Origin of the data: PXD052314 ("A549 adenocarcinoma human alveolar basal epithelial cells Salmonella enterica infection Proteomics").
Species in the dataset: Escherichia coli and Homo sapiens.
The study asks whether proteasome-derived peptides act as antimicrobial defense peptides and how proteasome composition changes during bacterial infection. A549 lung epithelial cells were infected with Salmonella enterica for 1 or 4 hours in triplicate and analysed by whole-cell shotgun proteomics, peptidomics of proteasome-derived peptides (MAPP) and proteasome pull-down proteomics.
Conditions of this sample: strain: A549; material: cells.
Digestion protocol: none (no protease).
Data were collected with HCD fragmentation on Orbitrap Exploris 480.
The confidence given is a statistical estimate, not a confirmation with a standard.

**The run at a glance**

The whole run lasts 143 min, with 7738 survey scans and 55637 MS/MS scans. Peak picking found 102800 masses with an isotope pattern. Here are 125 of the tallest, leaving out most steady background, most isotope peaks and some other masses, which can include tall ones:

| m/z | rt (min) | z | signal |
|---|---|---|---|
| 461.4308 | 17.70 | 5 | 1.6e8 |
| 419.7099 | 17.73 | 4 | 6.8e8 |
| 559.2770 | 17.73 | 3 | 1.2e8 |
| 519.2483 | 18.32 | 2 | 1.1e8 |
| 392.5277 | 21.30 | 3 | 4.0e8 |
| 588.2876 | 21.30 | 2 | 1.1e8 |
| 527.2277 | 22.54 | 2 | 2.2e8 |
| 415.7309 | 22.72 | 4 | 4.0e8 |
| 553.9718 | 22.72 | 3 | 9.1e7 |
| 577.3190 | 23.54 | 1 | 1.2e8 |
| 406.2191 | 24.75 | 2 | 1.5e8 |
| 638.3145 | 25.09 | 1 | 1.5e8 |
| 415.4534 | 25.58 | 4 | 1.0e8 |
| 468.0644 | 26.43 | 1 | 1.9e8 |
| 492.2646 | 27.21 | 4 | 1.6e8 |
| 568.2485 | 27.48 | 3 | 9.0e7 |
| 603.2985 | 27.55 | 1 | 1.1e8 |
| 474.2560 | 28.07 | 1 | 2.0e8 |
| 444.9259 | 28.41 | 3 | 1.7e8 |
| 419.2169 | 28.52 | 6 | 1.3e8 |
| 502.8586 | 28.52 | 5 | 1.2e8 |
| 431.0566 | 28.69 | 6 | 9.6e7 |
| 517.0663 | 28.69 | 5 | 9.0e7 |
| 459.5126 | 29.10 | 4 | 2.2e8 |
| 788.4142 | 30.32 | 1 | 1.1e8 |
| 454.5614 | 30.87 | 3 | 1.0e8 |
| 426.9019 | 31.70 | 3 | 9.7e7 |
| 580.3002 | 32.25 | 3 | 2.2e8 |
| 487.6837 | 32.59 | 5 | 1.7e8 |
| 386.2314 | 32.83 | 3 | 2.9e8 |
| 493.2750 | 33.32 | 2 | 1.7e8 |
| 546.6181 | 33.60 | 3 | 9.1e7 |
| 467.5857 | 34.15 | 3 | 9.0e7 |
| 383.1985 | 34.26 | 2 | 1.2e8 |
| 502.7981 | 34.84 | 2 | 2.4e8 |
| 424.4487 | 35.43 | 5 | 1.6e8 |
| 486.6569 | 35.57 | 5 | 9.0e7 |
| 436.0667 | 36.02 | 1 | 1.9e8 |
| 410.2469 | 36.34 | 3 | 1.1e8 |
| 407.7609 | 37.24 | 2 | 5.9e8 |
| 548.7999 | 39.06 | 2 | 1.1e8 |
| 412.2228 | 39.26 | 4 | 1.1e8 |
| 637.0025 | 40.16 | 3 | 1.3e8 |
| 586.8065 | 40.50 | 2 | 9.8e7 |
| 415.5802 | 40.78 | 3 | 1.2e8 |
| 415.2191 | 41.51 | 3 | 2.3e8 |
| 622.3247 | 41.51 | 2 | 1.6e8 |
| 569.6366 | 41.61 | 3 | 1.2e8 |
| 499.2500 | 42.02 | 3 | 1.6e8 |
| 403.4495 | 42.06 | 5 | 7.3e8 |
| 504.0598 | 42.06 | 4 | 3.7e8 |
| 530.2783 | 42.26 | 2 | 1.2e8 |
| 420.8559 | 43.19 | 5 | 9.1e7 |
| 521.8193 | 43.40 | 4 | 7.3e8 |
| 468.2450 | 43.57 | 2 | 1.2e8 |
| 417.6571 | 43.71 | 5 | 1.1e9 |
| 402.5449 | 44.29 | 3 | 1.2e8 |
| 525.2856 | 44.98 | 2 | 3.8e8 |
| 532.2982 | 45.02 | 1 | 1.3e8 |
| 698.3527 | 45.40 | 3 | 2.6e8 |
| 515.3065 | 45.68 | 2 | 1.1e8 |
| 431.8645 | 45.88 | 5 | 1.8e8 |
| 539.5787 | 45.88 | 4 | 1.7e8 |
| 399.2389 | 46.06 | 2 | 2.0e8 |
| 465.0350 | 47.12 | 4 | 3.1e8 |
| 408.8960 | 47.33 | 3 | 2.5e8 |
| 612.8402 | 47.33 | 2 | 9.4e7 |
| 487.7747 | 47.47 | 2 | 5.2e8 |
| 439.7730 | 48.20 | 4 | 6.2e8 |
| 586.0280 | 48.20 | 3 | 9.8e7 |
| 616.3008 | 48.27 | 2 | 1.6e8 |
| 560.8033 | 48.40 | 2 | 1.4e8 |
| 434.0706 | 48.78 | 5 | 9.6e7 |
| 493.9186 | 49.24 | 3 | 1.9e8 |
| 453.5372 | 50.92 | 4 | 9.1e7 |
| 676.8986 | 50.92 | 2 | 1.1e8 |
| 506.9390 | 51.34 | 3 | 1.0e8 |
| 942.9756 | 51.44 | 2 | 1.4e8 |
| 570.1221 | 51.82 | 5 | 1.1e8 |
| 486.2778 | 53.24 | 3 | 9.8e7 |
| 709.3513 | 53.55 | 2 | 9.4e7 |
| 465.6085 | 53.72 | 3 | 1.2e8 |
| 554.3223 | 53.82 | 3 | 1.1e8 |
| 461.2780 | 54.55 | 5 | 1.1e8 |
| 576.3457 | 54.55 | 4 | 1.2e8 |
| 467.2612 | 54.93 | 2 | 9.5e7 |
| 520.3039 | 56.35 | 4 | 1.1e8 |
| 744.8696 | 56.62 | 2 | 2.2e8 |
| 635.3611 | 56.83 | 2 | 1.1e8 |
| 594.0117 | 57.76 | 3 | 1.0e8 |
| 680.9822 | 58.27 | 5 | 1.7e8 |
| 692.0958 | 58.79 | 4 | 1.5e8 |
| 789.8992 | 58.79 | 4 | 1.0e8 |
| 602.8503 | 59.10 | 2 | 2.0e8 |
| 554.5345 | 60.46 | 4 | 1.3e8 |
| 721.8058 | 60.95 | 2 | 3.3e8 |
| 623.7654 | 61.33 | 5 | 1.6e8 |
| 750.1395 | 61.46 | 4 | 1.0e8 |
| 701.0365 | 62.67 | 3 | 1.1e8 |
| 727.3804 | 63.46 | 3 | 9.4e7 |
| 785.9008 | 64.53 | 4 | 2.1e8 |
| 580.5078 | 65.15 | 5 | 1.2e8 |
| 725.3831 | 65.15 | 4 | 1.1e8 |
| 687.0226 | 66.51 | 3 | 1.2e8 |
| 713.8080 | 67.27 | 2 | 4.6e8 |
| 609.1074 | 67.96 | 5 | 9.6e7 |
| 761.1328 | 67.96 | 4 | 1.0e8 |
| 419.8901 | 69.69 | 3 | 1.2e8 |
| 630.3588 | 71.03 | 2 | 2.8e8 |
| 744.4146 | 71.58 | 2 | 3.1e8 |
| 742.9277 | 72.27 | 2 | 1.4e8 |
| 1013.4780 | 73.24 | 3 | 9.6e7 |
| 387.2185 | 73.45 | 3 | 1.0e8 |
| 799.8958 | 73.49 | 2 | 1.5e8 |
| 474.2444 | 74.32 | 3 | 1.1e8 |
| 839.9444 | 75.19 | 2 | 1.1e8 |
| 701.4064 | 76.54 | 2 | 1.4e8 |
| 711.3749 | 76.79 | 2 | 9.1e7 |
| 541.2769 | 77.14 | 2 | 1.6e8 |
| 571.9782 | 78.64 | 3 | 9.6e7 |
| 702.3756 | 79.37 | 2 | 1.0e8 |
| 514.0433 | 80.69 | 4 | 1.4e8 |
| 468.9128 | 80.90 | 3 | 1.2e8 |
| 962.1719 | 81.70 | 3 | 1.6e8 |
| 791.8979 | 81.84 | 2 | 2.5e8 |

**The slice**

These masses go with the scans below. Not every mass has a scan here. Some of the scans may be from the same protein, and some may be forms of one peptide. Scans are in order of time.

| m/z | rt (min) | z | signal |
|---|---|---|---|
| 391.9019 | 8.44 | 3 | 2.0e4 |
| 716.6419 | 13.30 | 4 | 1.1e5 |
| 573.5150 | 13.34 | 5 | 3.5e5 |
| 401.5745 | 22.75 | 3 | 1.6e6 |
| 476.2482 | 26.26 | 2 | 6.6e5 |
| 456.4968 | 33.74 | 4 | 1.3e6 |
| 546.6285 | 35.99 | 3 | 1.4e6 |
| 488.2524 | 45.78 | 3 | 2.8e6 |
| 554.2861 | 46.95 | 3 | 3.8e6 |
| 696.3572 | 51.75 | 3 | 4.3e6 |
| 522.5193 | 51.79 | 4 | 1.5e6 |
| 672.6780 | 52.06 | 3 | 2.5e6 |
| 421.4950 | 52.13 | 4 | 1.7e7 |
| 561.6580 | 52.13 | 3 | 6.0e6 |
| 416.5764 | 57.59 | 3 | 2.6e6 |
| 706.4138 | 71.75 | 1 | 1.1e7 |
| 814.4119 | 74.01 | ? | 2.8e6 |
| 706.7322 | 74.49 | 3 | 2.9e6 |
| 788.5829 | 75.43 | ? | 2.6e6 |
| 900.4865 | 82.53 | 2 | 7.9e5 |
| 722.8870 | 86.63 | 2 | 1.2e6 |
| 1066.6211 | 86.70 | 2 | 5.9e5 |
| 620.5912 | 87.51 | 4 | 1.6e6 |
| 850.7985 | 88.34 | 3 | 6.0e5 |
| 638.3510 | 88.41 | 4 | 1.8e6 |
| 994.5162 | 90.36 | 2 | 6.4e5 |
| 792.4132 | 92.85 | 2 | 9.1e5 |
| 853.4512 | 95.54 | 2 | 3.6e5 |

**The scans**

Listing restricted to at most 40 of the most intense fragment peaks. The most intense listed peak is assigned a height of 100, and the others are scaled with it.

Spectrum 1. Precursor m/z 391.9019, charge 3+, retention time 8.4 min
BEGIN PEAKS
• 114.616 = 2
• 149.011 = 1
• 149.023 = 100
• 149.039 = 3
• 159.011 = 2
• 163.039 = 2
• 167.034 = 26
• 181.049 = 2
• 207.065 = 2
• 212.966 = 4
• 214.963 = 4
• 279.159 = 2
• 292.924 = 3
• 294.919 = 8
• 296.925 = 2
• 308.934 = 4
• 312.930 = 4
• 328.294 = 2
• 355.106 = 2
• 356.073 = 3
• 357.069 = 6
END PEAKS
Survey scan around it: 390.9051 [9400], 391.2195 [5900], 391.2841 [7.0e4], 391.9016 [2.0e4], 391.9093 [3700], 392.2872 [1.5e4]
Annotated peaks: none
Best match: no confident match

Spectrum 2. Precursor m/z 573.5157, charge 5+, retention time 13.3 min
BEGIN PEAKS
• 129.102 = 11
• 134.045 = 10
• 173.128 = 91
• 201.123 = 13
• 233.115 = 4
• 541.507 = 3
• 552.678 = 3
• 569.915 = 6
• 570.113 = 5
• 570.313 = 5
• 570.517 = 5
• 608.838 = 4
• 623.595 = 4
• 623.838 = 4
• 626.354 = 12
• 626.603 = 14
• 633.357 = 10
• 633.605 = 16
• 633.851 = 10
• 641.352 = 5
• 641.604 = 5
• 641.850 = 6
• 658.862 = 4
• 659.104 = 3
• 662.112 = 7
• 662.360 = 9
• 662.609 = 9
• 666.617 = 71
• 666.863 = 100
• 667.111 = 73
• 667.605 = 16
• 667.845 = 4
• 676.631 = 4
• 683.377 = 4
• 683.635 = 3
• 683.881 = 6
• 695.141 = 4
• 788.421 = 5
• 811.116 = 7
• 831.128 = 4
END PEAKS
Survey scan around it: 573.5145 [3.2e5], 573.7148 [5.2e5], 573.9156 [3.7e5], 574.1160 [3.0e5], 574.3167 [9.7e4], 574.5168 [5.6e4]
Annotated peaks: 134.045 (y_1+), 233.115 (y_2+), 788.421 (y_19+++), 201.123 (b_2+), 173.128 (a_2+), 569.915 (p-H2O^5), 570.113 (p-NH3^5), 570.313 (p-NH3^5 13C), 570.517 (p-NH3^5 13C2)
Best match: SITAKAKKKEKEKEKKEEEKMEVD (0.60)

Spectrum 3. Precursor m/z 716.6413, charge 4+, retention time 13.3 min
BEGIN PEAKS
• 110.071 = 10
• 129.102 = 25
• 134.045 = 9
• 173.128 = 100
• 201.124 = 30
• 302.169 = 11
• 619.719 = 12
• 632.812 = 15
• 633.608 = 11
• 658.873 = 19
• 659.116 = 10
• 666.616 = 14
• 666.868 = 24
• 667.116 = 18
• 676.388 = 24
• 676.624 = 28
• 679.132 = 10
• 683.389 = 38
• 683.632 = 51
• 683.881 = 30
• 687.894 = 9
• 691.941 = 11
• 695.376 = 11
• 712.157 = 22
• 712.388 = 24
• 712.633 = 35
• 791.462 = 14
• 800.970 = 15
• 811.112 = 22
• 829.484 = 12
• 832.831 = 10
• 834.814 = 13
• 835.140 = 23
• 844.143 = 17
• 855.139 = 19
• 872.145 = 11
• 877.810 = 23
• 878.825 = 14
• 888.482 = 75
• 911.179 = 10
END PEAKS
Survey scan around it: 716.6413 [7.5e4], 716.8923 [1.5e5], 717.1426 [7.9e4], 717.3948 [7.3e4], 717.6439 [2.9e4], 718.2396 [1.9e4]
Annotated peaks: 134.045 (y_1+), 632.812 (y_10++), 888.482 (y_22+++), 666.616 (y_22++++), 201.124 (b_2+), 302.169 (b_3+), 834.814 (b_21+++), 877.810 (b_22+++), 791.462 (b_14-H2O++), 173.128 (a_2+), 712.388 (p-NH3++++), 666.868 (y_22++++ 13C), 667.116 (y_22++++ 13C2), 712.633 (p-NH3++++ 13C)
Best match: SITAKAKKKEKEKEKKEEEKMEVD (0.90)

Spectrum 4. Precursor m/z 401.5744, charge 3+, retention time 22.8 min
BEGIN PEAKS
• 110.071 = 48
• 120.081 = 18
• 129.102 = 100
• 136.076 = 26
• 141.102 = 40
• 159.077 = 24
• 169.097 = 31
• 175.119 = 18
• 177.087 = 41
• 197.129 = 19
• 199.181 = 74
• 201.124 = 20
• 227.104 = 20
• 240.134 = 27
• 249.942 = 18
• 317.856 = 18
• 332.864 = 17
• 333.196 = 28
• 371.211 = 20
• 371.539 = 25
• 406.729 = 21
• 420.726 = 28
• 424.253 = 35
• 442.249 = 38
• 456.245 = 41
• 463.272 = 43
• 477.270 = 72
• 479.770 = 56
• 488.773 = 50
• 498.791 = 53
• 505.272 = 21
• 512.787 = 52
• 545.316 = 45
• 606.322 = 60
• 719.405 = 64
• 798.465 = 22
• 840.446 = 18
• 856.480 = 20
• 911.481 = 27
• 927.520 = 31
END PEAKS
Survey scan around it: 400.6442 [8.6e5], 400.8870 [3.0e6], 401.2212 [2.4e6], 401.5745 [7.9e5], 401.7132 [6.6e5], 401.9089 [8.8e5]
Annotated peaks: 175.119 (y_1+), 505.272 (y_4+), 606.322 (y_5+), 719.405 (y_6+), 424.253 (y_7++), 488.773 (y_8++), 545.316 (y_9++), 479.770 (y_8-H2O++), 199.181 (a_2+)
Best match: LIEKLTSKDR (0.99)

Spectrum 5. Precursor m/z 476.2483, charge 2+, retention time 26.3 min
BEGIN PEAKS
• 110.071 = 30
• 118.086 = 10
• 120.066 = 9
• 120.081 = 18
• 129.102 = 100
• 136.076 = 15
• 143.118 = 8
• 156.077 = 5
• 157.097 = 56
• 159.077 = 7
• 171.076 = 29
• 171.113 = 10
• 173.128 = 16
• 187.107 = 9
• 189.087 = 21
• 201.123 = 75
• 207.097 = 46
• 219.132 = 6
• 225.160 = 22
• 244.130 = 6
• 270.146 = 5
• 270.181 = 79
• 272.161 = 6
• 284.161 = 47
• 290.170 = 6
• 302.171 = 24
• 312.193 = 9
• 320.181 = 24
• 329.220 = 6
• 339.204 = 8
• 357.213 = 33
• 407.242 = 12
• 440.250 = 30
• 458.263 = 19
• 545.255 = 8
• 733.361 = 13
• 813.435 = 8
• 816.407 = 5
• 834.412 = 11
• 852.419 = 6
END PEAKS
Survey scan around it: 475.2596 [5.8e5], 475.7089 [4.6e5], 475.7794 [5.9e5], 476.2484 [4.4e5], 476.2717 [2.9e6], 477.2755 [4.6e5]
Annotated peaks: 118.086 (y_1+), 219.132 (y_2+), 545.255 (y_6+), 852.419 (y_9+), 171.113 (b_2+), 270.181 (b_3+), 407.242 (b_4+), 733.361 (b_8+), 834.412 (b_9+), 201.123 (y_2-H2O+), 143.118 (a_2+), 110.071 (H immonium)
Best match: VAVHPGGDTV (0.99)

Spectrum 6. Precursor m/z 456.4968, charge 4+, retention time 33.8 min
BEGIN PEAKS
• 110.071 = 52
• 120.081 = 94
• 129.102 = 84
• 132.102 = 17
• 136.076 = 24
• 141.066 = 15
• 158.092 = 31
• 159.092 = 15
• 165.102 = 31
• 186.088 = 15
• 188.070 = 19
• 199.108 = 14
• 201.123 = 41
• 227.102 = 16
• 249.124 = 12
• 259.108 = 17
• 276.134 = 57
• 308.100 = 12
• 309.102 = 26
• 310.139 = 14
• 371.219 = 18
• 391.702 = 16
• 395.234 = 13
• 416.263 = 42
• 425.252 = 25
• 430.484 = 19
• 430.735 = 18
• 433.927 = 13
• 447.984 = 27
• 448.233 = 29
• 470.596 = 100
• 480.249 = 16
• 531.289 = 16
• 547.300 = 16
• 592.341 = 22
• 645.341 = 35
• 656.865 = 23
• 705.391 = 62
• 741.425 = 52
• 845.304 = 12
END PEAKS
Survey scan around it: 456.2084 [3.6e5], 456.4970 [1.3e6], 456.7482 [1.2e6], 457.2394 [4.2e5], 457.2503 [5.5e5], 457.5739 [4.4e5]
Annotated peaks: 132.102 (y_1+), 416.263 (y_3+), 531.289 (y_4+), 741.425 (y_6+), 371.219 (y_6++), 592.341 (y_10++), 395.234 (y_10+++), 656.865 (y_11++), 705.391 (y_12++), 470.596 (y_12+++), 186.088 (b_2+), 158.092 (a_2+)
Best match: NADLPEGEKKPIDQRL (0.99)

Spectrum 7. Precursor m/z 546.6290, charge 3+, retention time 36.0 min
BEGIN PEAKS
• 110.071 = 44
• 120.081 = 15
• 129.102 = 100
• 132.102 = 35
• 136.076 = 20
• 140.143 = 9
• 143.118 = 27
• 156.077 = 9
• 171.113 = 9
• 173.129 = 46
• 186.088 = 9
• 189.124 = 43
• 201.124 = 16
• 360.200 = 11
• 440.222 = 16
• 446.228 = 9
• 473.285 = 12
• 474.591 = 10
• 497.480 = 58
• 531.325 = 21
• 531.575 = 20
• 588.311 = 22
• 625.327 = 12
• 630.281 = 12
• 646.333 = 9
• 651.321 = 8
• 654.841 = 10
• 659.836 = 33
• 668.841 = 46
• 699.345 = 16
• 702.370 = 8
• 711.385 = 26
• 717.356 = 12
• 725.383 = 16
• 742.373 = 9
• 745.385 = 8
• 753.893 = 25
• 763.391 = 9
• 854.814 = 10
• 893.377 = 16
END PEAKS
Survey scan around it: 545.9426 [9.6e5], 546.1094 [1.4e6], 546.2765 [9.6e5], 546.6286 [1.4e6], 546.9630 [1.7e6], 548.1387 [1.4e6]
Annotated peaks: 132.102 (y_1+), 189.124 (y_2+), 630.281 (b_6+), 625.327 (b_12++), 668.841 (b_13++), 725.383 (b_14++), 753.893 (b_15++), 171.113 (y_2-H2O+), 659.836 (b_13-H2O++), 745.385 (b_15-NH3++), 110.071 (H immonium)
Best match: KNASNDIVRHGGSLGL (0.90)

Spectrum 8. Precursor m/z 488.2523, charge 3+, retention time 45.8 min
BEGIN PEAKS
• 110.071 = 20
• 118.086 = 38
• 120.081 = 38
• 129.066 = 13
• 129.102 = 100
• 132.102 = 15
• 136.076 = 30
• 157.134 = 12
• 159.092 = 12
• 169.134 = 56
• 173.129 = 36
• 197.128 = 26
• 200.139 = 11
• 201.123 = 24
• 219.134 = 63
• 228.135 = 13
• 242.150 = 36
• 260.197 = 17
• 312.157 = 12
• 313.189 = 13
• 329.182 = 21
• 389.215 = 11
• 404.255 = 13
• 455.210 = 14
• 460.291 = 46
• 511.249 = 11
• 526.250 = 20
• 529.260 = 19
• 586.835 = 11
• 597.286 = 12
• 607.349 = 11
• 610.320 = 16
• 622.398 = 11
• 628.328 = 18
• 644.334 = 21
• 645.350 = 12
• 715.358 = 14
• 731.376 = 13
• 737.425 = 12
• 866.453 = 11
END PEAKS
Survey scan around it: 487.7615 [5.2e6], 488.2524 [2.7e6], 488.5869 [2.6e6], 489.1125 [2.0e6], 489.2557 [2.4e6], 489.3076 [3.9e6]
Annotated peaks: 132.102 (y_1+), 260.197 (y_2+), 622.398 (y_5+), 737.425 (y_6+), 866.453 (y_7+), 197.128 (b_2+), 455.210 (b_4+), 526.250 (b_5+), 597.286 (b_6+), 169.134 (a_2+), 136.076 (Y immonium)
Best match: PVEEAAEDYAKKL (0.99)

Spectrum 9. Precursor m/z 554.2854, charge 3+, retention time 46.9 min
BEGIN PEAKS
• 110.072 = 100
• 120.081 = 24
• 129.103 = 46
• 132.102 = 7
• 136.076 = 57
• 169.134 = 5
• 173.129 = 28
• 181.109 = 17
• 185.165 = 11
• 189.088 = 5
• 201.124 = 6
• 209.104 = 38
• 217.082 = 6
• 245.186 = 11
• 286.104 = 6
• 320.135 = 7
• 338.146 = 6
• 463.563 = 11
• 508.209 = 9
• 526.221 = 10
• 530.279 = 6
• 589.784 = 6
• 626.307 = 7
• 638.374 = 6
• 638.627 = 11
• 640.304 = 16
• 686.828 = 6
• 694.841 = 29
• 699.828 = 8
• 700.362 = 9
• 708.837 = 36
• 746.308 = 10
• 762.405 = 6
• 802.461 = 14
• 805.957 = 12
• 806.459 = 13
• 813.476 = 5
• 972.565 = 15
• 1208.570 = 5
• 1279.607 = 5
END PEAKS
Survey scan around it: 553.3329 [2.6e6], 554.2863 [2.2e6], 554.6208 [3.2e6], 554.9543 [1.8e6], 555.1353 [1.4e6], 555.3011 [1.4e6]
Annotated peaks: 132.102 (y_1+), 245.186 (y_2+), 802.461 (y_6+), 972.565 (y_8+), 762.405 (y_13++), 209.104 (b_2+), 338.146 (b_3+), 526.221 (b_5+), 746.308 (b_7+), 589.784 (b_10++), 1279.607 (b_11+), 640.304 (b_11++), 708.837 (b_12++), 320.135 (b_3-H2O+), 699.828 (b_12-H2O++), 181.109 (a_2+), 189.088 (int ST), 217.082 (int ES), 110.072 (H immonium), 136.076 (Y immonium)
Best match: HAESTYGLYRTHLL (0.99)

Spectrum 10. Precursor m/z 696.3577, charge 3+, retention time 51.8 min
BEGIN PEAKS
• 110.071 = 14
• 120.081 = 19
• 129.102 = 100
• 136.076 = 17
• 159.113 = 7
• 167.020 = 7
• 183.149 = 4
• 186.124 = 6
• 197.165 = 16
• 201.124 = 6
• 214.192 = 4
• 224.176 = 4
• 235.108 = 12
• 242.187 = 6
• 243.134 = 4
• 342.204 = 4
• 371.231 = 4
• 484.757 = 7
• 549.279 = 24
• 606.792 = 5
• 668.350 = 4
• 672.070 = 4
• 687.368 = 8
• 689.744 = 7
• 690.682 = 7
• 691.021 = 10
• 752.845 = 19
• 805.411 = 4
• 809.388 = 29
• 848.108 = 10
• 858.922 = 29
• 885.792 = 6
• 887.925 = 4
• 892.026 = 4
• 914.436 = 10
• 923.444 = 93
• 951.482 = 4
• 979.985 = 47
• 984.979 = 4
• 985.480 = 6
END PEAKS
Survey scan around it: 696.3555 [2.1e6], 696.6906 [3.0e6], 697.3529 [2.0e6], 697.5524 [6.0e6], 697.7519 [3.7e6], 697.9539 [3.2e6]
Annotated peaks: 484.757 (y_8++), 549.279 (y_9++), 606.792 (y_10++), 752.845 (y_12++), 809.388 (y_13++), 858.922 (y_14++), 923.444 (y_15++), 979.985 (y_16++), 242.187 (b_2+), 371.231 (b_3+), 951.482 (y_8-NH3+), 914.436 (y_15-H2O++), 224.176 (b_2-H2O+), 214.192 (a_2+), 690.682 (p-NH3+++), 243.134 (int IE), 342.204 (int IEV), 120.081 (F immonium), 136.076 (Y immonium), 691.021 (p-NH3+++ 13C)
Best match: KIEVLYEDEGFRSRQFA (0.99)

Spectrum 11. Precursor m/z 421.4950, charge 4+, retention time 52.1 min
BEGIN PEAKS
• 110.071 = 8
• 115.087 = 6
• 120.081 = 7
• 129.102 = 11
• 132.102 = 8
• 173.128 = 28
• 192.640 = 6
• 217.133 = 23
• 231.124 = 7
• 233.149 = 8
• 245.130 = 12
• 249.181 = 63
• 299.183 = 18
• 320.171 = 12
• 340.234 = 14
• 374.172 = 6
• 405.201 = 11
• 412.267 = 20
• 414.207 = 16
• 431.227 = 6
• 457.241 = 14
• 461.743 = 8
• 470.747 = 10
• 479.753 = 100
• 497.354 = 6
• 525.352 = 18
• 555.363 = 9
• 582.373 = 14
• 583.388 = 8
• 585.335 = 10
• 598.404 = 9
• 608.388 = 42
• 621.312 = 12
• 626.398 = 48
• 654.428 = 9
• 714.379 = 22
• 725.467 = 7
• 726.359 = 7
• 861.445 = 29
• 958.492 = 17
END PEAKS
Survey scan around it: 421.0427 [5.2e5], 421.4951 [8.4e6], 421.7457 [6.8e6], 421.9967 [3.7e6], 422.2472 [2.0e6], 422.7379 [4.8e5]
Annotated peaks: 132.102 (y_1+), 233.149 (y_2+), 457.241 (y_4+), 585.335 (y_5+), 714.379 (y_6+), 861.445 (y_7+), 431.227 (y_7++), 958.492 (y_8+), 479.753 (y_8++), 320.171 (y_8+++), 299.183 (b_3+), 412.267 (b_4+), 525.352 (b_5+), 626.398 (b_6+), 725.467 (b_7+), 470.747 (y_8-H2O++), 608.388 (b_6-H2O+), 115.087 (a_2+), 497.354 (a_5+), 598.404 (a_6+), 217.133 (int PF-CO), 245.130 (int PF), 374.172 (int PFE), 726.359 (int PFEKHS), 110.071 (H immonium), 120.081 (F immonium)
Best match: AARLLTVPFEKHSTL (0.99)

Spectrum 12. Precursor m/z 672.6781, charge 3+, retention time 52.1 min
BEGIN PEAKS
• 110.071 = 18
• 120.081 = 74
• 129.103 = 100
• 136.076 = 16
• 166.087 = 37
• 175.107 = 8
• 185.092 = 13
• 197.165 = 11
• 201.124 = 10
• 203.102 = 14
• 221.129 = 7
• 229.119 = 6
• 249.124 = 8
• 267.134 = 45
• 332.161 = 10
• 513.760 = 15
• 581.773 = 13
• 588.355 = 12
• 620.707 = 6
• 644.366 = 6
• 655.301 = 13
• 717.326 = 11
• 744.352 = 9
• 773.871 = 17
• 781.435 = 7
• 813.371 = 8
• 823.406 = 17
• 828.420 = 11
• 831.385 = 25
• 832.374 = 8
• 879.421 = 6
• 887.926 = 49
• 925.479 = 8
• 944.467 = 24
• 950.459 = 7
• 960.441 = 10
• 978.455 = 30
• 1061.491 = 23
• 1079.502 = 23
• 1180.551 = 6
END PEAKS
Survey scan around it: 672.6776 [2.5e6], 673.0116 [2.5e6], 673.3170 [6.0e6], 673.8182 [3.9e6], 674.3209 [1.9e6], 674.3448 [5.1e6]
Compared with scan 10, this peptide measures about 71.04 Da lighter. Shifted by that mass, divided by the ion's charge: scan 10's y_9++ to 513.760 (y_8++ here), y_12++ to 717.326 (y_11++ here), y_13++ to 773.871 (y_12++ here), y_14++ to 823.406 (y_13++ here), y_15++ to 887.926 (y_14++ here).
Annotated peaks: 166.087 (y_1+), 513.760 (y_8++), 717.326 (y_11++), 773.871 (y_12++), 823.406 (y_13++), 887.926 (y_14++), 944.467 (y_15++), 120.081 (F immonium), 136.076 (Y immonium)
Best match: KIEVLYEDEGFRSRQF (0.90)

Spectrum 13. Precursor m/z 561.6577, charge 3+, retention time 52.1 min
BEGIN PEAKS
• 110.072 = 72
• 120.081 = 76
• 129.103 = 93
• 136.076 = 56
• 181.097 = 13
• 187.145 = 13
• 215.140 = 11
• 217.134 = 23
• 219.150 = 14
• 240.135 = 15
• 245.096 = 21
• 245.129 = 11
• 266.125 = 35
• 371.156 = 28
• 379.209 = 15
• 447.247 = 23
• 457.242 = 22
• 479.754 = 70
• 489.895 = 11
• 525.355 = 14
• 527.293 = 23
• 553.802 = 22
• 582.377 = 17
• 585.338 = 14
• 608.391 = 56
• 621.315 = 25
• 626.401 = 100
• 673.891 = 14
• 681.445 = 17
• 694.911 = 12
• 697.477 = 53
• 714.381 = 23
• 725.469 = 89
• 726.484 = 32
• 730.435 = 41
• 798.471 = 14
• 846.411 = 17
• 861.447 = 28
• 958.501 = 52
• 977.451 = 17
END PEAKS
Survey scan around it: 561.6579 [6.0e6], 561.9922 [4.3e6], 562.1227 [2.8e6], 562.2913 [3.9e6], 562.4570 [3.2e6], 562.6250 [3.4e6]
The same neutral mass as scan 11, in a different charge state and at about the same time. Recurring here: that scan's b_6+, b_7+, y_4+, y_5+, y_6+, y_7+, y_8+ and y_8++.
Annotated peaks: 457.242 (y_4+), 585.338 (y_5+), 714.381 (y_6+), 861.447 (y_7+), 958.501 (y_8+), 479.754 (y_8++), 525.355 (b_5+), 626.401 (b_6+), 725.469 (b_7+), 215.140 (y_2-H2O+), 608.391 (b_6-H2O+), 673.891 (b_12-NH3++), 697.477 (a_7+), 217.134 (int PF-CO), 245.129 (int PF), 110.072 (H immonium), 120.081 (F immonium)
Best match: AARLLTVPFEKHSTL (0.99)

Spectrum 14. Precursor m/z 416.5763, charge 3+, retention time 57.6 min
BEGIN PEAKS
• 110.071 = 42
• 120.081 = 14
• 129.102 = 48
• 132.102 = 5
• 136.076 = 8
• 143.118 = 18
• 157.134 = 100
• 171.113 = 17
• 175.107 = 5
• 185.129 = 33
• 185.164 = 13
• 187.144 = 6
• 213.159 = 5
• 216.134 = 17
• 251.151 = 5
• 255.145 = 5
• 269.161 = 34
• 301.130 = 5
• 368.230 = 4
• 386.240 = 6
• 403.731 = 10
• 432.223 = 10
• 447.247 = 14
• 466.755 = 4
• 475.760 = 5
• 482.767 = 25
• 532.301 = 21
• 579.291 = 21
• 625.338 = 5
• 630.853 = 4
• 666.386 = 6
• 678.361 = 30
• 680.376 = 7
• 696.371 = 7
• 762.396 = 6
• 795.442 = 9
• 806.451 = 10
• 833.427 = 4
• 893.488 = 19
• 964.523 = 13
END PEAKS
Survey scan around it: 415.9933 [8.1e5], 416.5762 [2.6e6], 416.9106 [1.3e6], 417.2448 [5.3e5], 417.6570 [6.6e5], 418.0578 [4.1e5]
Annotated peaks: 132.102 (y_1+), 269.161 (y_2+), 432.223 (y_3+), 579.291 (y_4+), 678.361 (y_5+), 806.451 (y_6+), 403.731 (y_6++), 893.488 (y_7+), 447.247 (y_7++), 964.523 (y_8+), 482.767 (y_8++), 532.301 (y_9++), 185.129 (b_2+), 251.151 (y_2-H2O+), 157.134 (a_2+), 143.118 (int VA-CO), 171.113 (int VA), 185.164 (int LV-CO), 213.159 (int LV), 216.134 (int SK), 301.130 (int YH), 386.240 (int VASK), 110.071 (H immonium), 120.081 (F immonium), 136.076 (Y immonium)
Best match: ALVASKVFYHL (0.99)

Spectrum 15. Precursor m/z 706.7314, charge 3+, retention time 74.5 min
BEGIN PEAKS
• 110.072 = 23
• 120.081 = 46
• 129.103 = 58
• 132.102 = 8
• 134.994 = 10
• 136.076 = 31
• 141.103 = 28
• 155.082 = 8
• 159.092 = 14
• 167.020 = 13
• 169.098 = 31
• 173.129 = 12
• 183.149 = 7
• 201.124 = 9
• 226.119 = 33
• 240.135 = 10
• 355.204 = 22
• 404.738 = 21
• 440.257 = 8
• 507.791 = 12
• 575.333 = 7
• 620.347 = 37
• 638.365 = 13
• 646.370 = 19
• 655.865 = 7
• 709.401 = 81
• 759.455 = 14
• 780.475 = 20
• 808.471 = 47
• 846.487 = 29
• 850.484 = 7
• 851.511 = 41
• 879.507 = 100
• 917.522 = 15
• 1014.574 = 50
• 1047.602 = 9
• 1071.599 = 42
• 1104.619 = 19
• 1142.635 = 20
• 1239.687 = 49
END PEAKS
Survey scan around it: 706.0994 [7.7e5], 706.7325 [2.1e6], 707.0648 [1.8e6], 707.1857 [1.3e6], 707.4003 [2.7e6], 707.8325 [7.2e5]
Annotated peaks: 132.102 (y_1+), 575.333 (y_4+), 646.370 (y_5+), 759.455 (y_6+), 846.487 (y_7+), 917.522 (y_8+), 1014.574 (y_9+), 507.791 (y_9++), 1071.599 (y_10+), 1142.635 (y_11+), 1239.687 (y_12+), 620.347 (y_12++), 655.865 (y_13++), 638.365 (b_6+), 709.401 (b_7+), 355.204 (b_7++), 808.471 (b_8+), 404.738 (b_8++), 879.507 (b_9+), 440.257 (b_9++), 1047.602 (b_11+), 1104.619 (b_12+), 850.484 (b_18++), 780.475 (a_8+), 851.511 (a_9+), 141.103 (int PA-CO), 155.082 (int GP), 169.098 (int PA), 173.129 (int SL-CO), 201.124 (int SL), 226.119 (int PAG), 240.135 (int PAA), 159.092 (W immonium)
Best match: ARELPAAVAPAGPASLARWTL (0.99)

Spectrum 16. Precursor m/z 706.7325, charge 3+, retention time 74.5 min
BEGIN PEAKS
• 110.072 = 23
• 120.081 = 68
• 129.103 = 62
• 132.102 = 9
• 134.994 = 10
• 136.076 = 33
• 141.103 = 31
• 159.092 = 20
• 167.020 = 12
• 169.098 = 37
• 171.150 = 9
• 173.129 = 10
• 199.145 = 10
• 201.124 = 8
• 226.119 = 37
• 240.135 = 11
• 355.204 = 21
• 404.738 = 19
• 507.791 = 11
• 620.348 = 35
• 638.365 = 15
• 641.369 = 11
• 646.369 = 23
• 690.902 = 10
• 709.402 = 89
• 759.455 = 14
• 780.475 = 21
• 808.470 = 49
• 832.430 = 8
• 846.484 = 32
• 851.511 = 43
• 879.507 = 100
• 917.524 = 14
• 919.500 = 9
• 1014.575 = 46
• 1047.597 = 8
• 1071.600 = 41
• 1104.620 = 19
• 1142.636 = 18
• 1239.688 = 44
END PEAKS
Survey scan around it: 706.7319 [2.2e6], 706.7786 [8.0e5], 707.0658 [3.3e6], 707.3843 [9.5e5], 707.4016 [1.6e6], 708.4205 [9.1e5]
The same precursor as scan 15 and at about the same time. Recurring here: scan 15's y_7+, y_8+, y_9+, y_9++, y_10+, y_11+, y_12+ and y_12++.
Annotated peaks: 132.102 (y_1+), 646.369 (y_5+), 759.455 (y_6+), 846.484 (y_7+), 917.524 (y_8+), 1014.575 (y_9+), 507.791 (y_9++), 1071.600 (y_10+), 1142.636 (y_11+), 1239.688 (y_12+), 620.348 (y_12++), 638.365 (b_6+), 709.402 (b_7+), 355.204 (b_7++), 808.470 (b_8+), 404.738 (b_8++), 879.507 (b_9+), 1047.597 (b_11+), 1104.620 (b_12+), 780.475 (a_8+), 851.511 (a_9+), 141.103 (int PA-CO), 169.098 (int PA), 173.129 (int SL-CO), 201.124 (int SL), 226.119 (int PAG), 240.135 (int PAA), 159.092 (W immonium)
Best match: ARELPAAVAPAGPASLARWTL (0.99)

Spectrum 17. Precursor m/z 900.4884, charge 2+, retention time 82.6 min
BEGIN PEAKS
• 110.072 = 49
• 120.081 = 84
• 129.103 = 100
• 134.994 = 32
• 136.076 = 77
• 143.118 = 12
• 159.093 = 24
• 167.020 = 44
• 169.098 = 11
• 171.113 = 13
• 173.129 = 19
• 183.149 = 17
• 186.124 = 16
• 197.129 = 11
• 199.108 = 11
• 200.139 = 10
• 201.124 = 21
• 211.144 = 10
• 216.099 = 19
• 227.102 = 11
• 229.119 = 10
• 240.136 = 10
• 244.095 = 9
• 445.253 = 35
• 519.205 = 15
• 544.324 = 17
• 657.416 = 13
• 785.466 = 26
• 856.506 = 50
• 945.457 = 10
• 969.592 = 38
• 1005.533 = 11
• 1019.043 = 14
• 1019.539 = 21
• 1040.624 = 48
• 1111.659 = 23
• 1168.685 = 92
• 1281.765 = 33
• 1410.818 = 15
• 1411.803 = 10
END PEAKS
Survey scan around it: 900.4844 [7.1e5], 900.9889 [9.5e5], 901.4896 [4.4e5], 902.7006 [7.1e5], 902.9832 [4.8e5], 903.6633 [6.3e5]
Annotated peaks: 445.253 (y_4+), 544.324 (y_5+), 657.416 (y_6+), 785.466 (y_7+), 856.506 (y_8+), 969.592 (y_9+), 1040.624 (y_10+), 1111.659 (y_11+), 1168.685 (y_12+), 1281.765 (y_13+), 1410.818 (y_14+), 519.205 (b_5+), 244.095 (b_3-H2O+)
Best match: SSSQELGAALAQLVAQRA (0.99)

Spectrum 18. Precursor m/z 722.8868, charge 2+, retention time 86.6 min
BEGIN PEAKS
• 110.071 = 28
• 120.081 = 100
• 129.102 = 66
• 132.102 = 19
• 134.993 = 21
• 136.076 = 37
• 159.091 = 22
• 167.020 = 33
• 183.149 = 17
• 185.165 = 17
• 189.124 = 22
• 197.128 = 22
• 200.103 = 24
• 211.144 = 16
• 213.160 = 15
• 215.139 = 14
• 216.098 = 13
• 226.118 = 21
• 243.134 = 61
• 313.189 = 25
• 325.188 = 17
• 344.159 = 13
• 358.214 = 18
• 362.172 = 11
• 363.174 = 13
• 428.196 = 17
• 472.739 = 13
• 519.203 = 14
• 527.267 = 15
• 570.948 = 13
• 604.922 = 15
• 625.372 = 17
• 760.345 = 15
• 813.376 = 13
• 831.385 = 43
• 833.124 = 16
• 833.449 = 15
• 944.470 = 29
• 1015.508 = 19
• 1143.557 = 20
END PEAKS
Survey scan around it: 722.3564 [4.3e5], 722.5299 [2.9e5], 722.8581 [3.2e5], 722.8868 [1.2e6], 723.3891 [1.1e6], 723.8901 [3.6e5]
Annotated peaks: 189.124 (y_2+), 519.203 (b_5+), 760.345 (b_8+), 831.385 (b_9+), 944.470 (b_10+), 1015.508 (b_11+), 1143.557 (b_12+), 813.376 (b_9-H2O+)
Best match: SSSQELGAALAQLVA (0.99)

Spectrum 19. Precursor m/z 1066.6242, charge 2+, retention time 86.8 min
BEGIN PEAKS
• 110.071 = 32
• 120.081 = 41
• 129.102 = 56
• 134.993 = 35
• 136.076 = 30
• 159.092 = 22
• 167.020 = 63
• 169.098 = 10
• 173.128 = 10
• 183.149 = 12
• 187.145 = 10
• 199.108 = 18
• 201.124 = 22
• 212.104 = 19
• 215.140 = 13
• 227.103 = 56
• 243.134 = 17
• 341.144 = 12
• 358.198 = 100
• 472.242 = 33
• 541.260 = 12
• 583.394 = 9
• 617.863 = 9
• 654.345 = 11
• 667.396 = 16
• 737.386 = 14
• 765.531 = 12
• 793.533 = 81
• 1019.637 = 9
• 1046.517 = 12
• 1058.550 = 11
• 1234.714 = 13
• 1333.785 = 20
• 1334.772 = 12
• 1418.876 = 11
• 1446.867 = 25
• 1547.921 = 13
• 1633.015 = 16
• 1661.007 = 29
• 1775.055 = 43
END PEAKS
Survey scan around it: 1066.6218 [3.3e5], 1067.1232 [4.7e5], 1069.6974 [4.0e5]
Annotated peaks: 358.198 (y_3+), 472.242 (y_4+), 583.394 (b_5+), 793.533 (b_7+), 1019.637 (b_9+), 1234.714 (b_11+), 617.863 (b_11++), 1333.785 (b_12+), 667.396 (b_12++), 1446.867 (b_13+), 1547.921 (b_14+), 1661.007 (b_15+), 1775.055 (b_16+), 243.134 (y_2-H2O+), 765.531 (a_7+), 1418.876 (a_13+), 1633.015 (a_15+), 173.128 (int LS-CO), 187.145 (int IT-CO), 199.108 (int PE-CO), 201.124 (int LS), 212.104 (int NP), 215.140 (int IT), 227.103 (int PE), 341.144 (int NPE), 541.260 (int PESQV), 654.345 (int PESQVI)
Best match: LLSRLPIPESQVITINPEL (0.99)

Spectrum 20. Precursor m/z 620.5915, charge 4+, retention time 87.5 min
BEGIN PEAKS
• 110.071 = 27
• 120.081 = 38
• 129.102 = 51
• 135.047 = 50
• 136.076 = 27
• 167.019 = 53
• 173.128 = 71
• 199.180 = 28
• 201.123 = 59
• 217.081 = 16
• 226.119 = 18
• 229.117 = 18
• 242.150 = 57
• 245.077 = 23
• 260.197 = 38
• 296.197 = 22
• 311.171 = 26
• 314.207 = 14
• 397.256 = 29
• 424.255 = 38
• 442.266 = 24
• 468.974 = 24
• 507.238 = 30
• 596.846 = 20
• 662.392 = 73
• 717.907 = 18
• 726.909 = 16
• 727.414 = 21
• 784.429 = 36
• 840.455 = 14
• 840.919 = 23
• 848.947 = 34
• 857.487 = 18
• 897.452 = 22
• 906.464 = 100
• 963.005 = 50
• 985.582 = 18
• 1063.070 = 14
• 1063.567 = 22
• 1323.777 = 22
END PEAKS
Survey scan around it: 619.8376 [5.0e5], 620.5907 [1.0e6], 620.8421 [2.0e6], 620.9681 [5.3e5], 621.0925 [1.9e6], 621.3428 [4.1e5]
Annotated peaks: 260.197 (y_2+), 397.256 (y_3+), 857.487 (y_7+), 985.582 (y_8+), 1323.777 (y_11+), 662.392 (y_11++), 726.909 (y_12++), 784.429 (y_13++), 848.947 (y_14++), 906.464 (y_15++), 963.005 (y_16++), 1063.070 (y_18++), 242.150 (b_3+), 442.266 (b_5+), 840.455 (y_7-NH3+), 717.907 (y_12-H2O++), 897.452 (y_15-H2O++), 424.255 (b_5-H2O+), 173.128 (int IS-CO), 201.123 (int IS), 217.081 (int DE-CO), 226.119 (int PQ), 229.117 (int LD), 245.077 (int DE), 296.197 (int IIS-H2O), 314.207 (int IIS), 110.071 (H immonium), 120.081 (F immonium), 727.414 (y_12++ 13C), 1063.567 (y_18++ 13C)
Best match: AGIISLLDEDEPQLKEFALHKL (0.99)

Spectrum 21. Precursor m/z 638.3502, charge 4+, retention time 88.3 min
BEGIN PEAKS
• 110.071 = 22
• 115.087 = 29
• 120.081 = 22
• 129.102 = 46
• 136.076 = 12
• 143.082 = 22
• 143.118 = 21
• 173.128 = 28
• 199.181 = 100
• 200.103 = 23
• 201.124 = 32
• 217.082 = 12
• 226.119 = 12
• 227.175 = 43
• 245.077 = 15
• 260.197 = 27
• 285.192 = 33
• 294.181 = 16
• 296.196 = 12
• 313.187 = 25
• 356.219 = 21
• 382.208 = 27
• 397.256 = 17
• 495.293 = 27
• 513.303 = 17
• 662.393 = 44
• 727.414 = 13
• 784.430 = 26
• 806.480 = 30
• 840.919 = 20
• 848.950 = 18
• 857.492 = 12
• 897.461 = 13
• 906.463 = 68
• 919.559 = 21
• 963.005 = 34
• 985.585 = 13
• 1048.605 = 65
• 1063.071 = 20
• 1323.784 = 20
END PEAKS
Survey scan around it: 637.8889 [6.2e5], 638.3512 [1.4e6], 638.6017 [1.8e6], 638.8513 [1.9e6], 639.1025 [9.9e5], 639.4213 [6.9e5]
Compared with scan 20, the neutral mass is about 71.03 Da heavier. Shared peaks include that scan's y_8+, y_11+, y_11++, y_13++, y_14++, y_15++, y_16++ and y_18++. Shifted by that mass: scan 20's b_3+ to 313.187 (b_4+ here), b_5+ to 513.303 (b_6+ here).
Annotated peaks: 260.197 (y_2+), 397.256 (y_3+), 857.492 (y_7+), 985.585 (y_8+), 1323.784 (y_11+), 662.393 (y_11++), 784.430 (y_13++), 848.950 (y_14++), 906.463 (y_15++), 963.005 (y_16++), 1063.071 (y_18++), 143.082 (b_2+), 200.103 (b_3+), 313.187 (b_4+), 513.303 (b_6+), 897.461 (y_15-H2O++), 495.293 (b_6-H2O+), 115.087 (a_2+), 285.192 (a_4+), 173.128 (int IS-CO), 199.181 (int II-CO), 201.124 (int IS), 217.082 (int DE-CO), 226.119 (int PQ), 227.175 (int II), 245.077 (int DE), 110.071 (H immonium), 120.081 (F immonium)
Best match: AAGIISLLDEDEPQLKEFALHKL (0.99)

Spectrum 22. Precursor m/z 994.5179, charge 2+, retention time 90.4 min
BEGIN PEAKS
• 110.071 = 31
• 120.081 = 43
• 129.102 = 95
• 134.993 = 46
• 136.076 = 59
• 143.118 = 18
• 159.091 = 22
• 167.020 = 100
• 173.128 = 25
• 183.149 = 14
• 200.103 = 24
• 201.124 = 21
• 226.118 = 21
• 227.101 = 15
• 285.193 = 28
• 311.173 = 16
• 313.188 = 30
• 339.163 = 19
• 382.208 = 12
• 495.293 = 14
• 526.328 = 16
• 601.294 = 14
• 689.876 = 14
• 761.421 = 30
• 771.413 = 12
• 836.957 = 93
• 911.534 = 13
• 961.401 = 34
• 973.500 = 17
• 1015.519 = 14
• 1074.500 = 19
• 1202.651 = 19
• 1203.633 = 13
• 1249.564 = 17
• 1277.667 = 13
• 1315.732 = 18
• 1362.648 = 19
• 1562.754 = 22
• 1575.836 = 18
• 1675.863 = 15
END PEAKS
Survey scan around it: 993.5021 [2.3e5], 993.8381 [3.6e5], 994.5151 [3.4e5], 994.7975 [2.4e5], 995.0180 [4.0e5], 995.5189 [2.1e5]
Against scan 21, the neutral mass is about 562.35 Da lighter. The peaks in common include scan 21's b_3+ and b_4+. Shifted by that mass: scan 21's y_11+ to 761.421 (y_6+ here).
Annotated peaks: 761.421 (y_6+), 1249.564 (y_10+), 1362.648 (y_11+), 1562.754 (y_13+), 1675.863 (y_14+), 200.103 (b_3+), 313.188 (b_4+), 495.293 (b_6-H2O+), 285.193 (a_4+), 120.081 (F immonium)
Best match: AAGIISLLDEDEPQLKEF (0.90)

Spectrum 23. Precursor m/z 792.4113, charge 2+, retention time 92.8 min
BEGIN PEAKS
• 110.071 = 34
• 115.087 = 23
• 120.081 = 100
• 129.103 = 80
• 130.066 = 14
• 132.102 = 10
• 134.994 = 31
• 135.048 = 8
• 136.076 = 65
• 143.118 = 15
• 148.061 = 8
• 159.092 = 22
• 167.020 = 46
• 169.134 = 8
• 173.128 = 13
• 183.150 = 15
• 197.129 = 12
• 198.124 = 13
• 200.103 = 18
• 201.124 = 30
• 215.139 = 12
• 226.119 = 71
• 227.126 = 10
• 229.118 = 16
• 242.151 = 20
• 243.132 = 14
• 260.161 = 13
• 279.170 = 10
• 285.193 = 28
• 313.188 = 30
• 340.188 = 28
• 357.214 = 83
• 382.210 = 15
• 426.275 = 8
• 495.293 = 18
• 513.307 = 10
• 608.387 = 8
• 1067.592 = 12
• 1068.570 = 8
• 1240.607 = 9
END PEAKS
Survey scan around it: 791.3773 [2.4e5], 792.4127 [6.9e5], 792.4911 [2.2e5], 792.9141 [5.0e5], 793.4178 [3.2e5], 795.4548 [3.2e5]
Relative to scan 22, the neutral mass is about 404.21 Da lighter. Recurring here: that scan's b_3+ and b_4+. Moved by the same mass: scan 22's y_6+ to 357.214 (y_3+ here).
Annotated peaks: 132.102 (y_1+), 260.161 (y_2+), 357.214 (y_3+), 200.103 (b_3+), 313.188 (b_4+), 426.275 (b_5+), 513.307 (b_6+), 242.151 (y_2-H2O+), 243.132 (y_2-NH3+), 340.188 (y_3-NH3+), 495.293 (b_6-H2O+), 115.087 (a_2+), 285.193 (a_4+)
Best match: AAGIISLLDEDEPQL (0.99)

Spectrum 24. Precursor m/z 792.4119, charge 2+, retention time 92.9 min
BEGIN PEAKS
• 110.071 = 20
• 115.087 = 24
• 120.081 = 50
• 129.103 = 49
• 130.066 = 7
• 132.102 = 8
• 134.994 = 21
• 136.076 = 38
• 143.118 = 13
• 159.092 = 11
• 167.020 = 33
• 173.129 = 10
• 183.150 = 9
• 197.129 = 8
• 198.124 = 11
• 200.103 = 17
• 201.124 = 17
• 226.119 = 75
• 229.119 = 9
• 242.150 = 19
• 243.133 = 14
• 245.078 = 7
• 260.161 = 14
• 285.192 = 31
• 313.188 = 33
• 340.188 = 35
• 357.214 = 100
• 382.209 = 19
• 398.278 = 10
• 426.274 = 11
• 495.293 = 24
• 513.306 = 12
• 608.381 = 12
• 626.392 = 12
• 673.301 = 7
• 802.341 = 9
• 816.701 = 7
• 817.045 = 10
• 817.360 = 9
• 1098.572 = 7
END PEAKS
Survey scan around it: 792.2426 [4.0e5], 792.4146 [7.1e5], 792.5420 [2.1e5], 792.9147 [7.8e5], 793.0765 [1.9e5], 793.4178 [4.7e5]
The same precursor as scan 23 and at about the same time. Shared peaks include that scan's b_3+, b_4+, b_5+, b_6+, y_1+, y_2+ and y_3+.
Annotated peaks: 132.102 (y_1+), 260.161 (y_2+), 357.214 (y_3+), 200.103 (b_3+), 313.188 (b_4+), 426.274 (b_5+), 513.306 (b_6+), 626.392 (b_7+), 1098.572 (b_11+), 242.150 (y_2-H2O+), 243.133 (y_2-NH3+), 340.188 (y_3-NH3+), 495.293 (b_6-H2O+), 608.381 (b_7-H2O+), 115.087 (a_2+), 285.192 (a_4+), 398.278 (a_5+)
Best match: AAGIISLLDEDEPQL (0.99)

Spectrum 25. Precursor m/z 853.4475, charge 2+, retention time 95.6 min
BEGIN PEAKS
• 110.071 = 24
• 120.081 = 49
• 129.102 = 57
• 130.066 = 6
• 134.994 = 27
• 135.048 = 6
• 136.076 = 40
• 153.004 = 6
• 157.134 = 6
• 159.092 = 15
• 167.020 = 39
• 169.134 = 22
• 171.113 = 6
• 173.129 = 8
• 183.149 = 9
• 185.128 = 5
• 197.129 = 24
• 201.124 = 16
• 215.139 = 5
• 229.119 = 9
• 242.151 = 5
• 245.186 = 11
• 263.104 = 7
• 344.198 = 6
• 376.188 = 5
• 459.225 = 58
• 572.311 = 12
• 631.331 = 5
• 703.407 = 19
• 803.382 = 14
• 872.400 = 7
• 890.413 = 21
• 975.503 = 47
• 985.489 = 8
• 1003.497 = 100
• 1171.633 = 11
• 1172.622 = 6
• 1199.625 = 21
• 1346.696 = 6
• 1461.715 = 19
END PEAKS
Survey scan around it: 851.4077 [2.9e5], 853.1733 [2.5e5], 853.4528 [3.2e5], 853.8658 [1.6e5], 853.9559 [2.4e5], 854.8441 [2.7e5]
Annotated peaks: 245.186 (y_2+), 703.407 (y_6+), 631.331 (b_5+), 803.382 (b_7+), 890.413 (b_8+), 1003.497 (b_9+), 1199.625 (b_11+), 1346.696 (b_12+), 1461.715 (b_13+), 872.400 (b_8-H2O+), 985.489 (b_9-H2O+), 975.503 (a_9+), 344.198 (int PVF), 376.188 (int FDL), 459.225 (int PVFD), 572.311 (int PVFDL), 120.081 (F immonium)
Best match: RQAFQGDSIPVFDLL (0.98)

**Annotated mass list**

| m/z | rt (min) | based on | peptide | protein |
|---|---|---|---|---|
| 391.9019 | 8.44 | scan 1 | unknown | - |
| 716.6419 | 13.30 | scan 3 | SITAKAKKKEKEKEKKEEEKMEVD | PSMD1 |
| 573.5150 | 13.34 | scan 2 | SITAKAKKKEKEKEKKEEEKMEVD (uncertain) | PSMD1, if the peptide is right |
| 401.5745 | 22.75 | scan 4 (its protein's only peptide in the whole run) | LIEKLTSKDR | MOB1B (rests on one peptide) |
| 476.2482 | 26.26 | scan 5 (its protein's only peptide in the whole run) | VAVHPGGDTV | WDR1 (rests on one peptide) |
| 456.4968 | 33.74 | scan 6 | NADLPEGEKKPIDQRL | PSMD1 |
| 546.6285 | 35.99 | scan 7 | KNASNDIVRHGGSLGL | PSMD1 |
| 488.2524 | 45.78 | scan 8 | PVEEAAEDYAKKL | PGLS |
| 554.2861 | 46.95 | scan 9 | HAESTYGLYRTHLL | PGLS |
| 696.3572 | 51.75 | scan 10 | KIEVLYEDEGFRSRQFA | PSMD1 |
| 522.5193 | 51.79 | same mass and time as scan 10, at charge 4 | KIEVLYEDEGFRSRQFA | PSMD1 |
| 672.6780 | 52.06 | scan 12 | KIEVLYEDEGFRSRQF | PSMD1 |
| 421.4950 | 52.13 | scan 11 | AARLLTVPFEKHSTL | PGLS |
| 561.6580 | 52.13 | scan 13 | AARLLTVPFEKHSTL | PGLS |
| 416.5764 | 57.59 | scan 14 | ALVASKVFYHL | PSMD1 |
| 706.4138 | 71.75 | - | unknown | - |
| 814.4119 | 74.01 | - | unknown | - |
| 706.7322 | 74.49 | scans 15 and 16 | ARELPAAVAPAGPASLARWTL | PGLS |
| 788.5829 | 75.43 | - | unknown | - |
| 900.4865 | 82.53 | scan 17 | SSSQELGAALAQLVAQRA | PGLS |
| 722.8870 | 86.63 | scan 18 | SSSQELGAALAQLVA | PGLS |
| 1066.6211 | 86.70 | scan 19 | LLSRLPIPESQVITINPEL | PGLS |
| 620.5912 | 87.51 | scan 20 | AGIISLLDEDEPQLKEFALHKL | PSMD1 |
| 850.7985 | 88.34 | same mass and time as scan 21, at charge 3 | AAGIISLLDEDEPQLKEFALHKL | PSMD1 |
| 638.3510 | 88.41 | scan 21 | AAGIISLLDEDEPQLKEFALHKL | PSMD1 |
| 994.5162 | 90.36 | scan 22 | AAGIISLLDEDEPQLKEF | PSMD1 |
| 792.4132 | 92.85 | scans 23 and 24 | AAGIISLLDEDEPQL | PSMD1 |
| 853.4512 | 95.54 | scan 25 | RQAFQGDSIPVFDLL | PGLS |

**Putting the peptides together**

- Scans 3, 6, 7, 10, 12, 14, 20, 21, 22, 23 and 24: 10 peptides of 26S proteasome non-ATPase regulatory subunit 1 (PSMD1, Q99460). These scans cover residues 5-27, 44-71, 115-130, 466-481 and 834-857 of its 953 residues. Scan 2 may belong here too.
- Scans 8, 9, 11, 13, 15, 16, 17, 18, 19 and 25: 8 peptides of 6-phosphogluconolactonase (PGLS, O95336). These scans cover residues 13-30, 55-75, 87-145 and 244-258 of its 258 residues.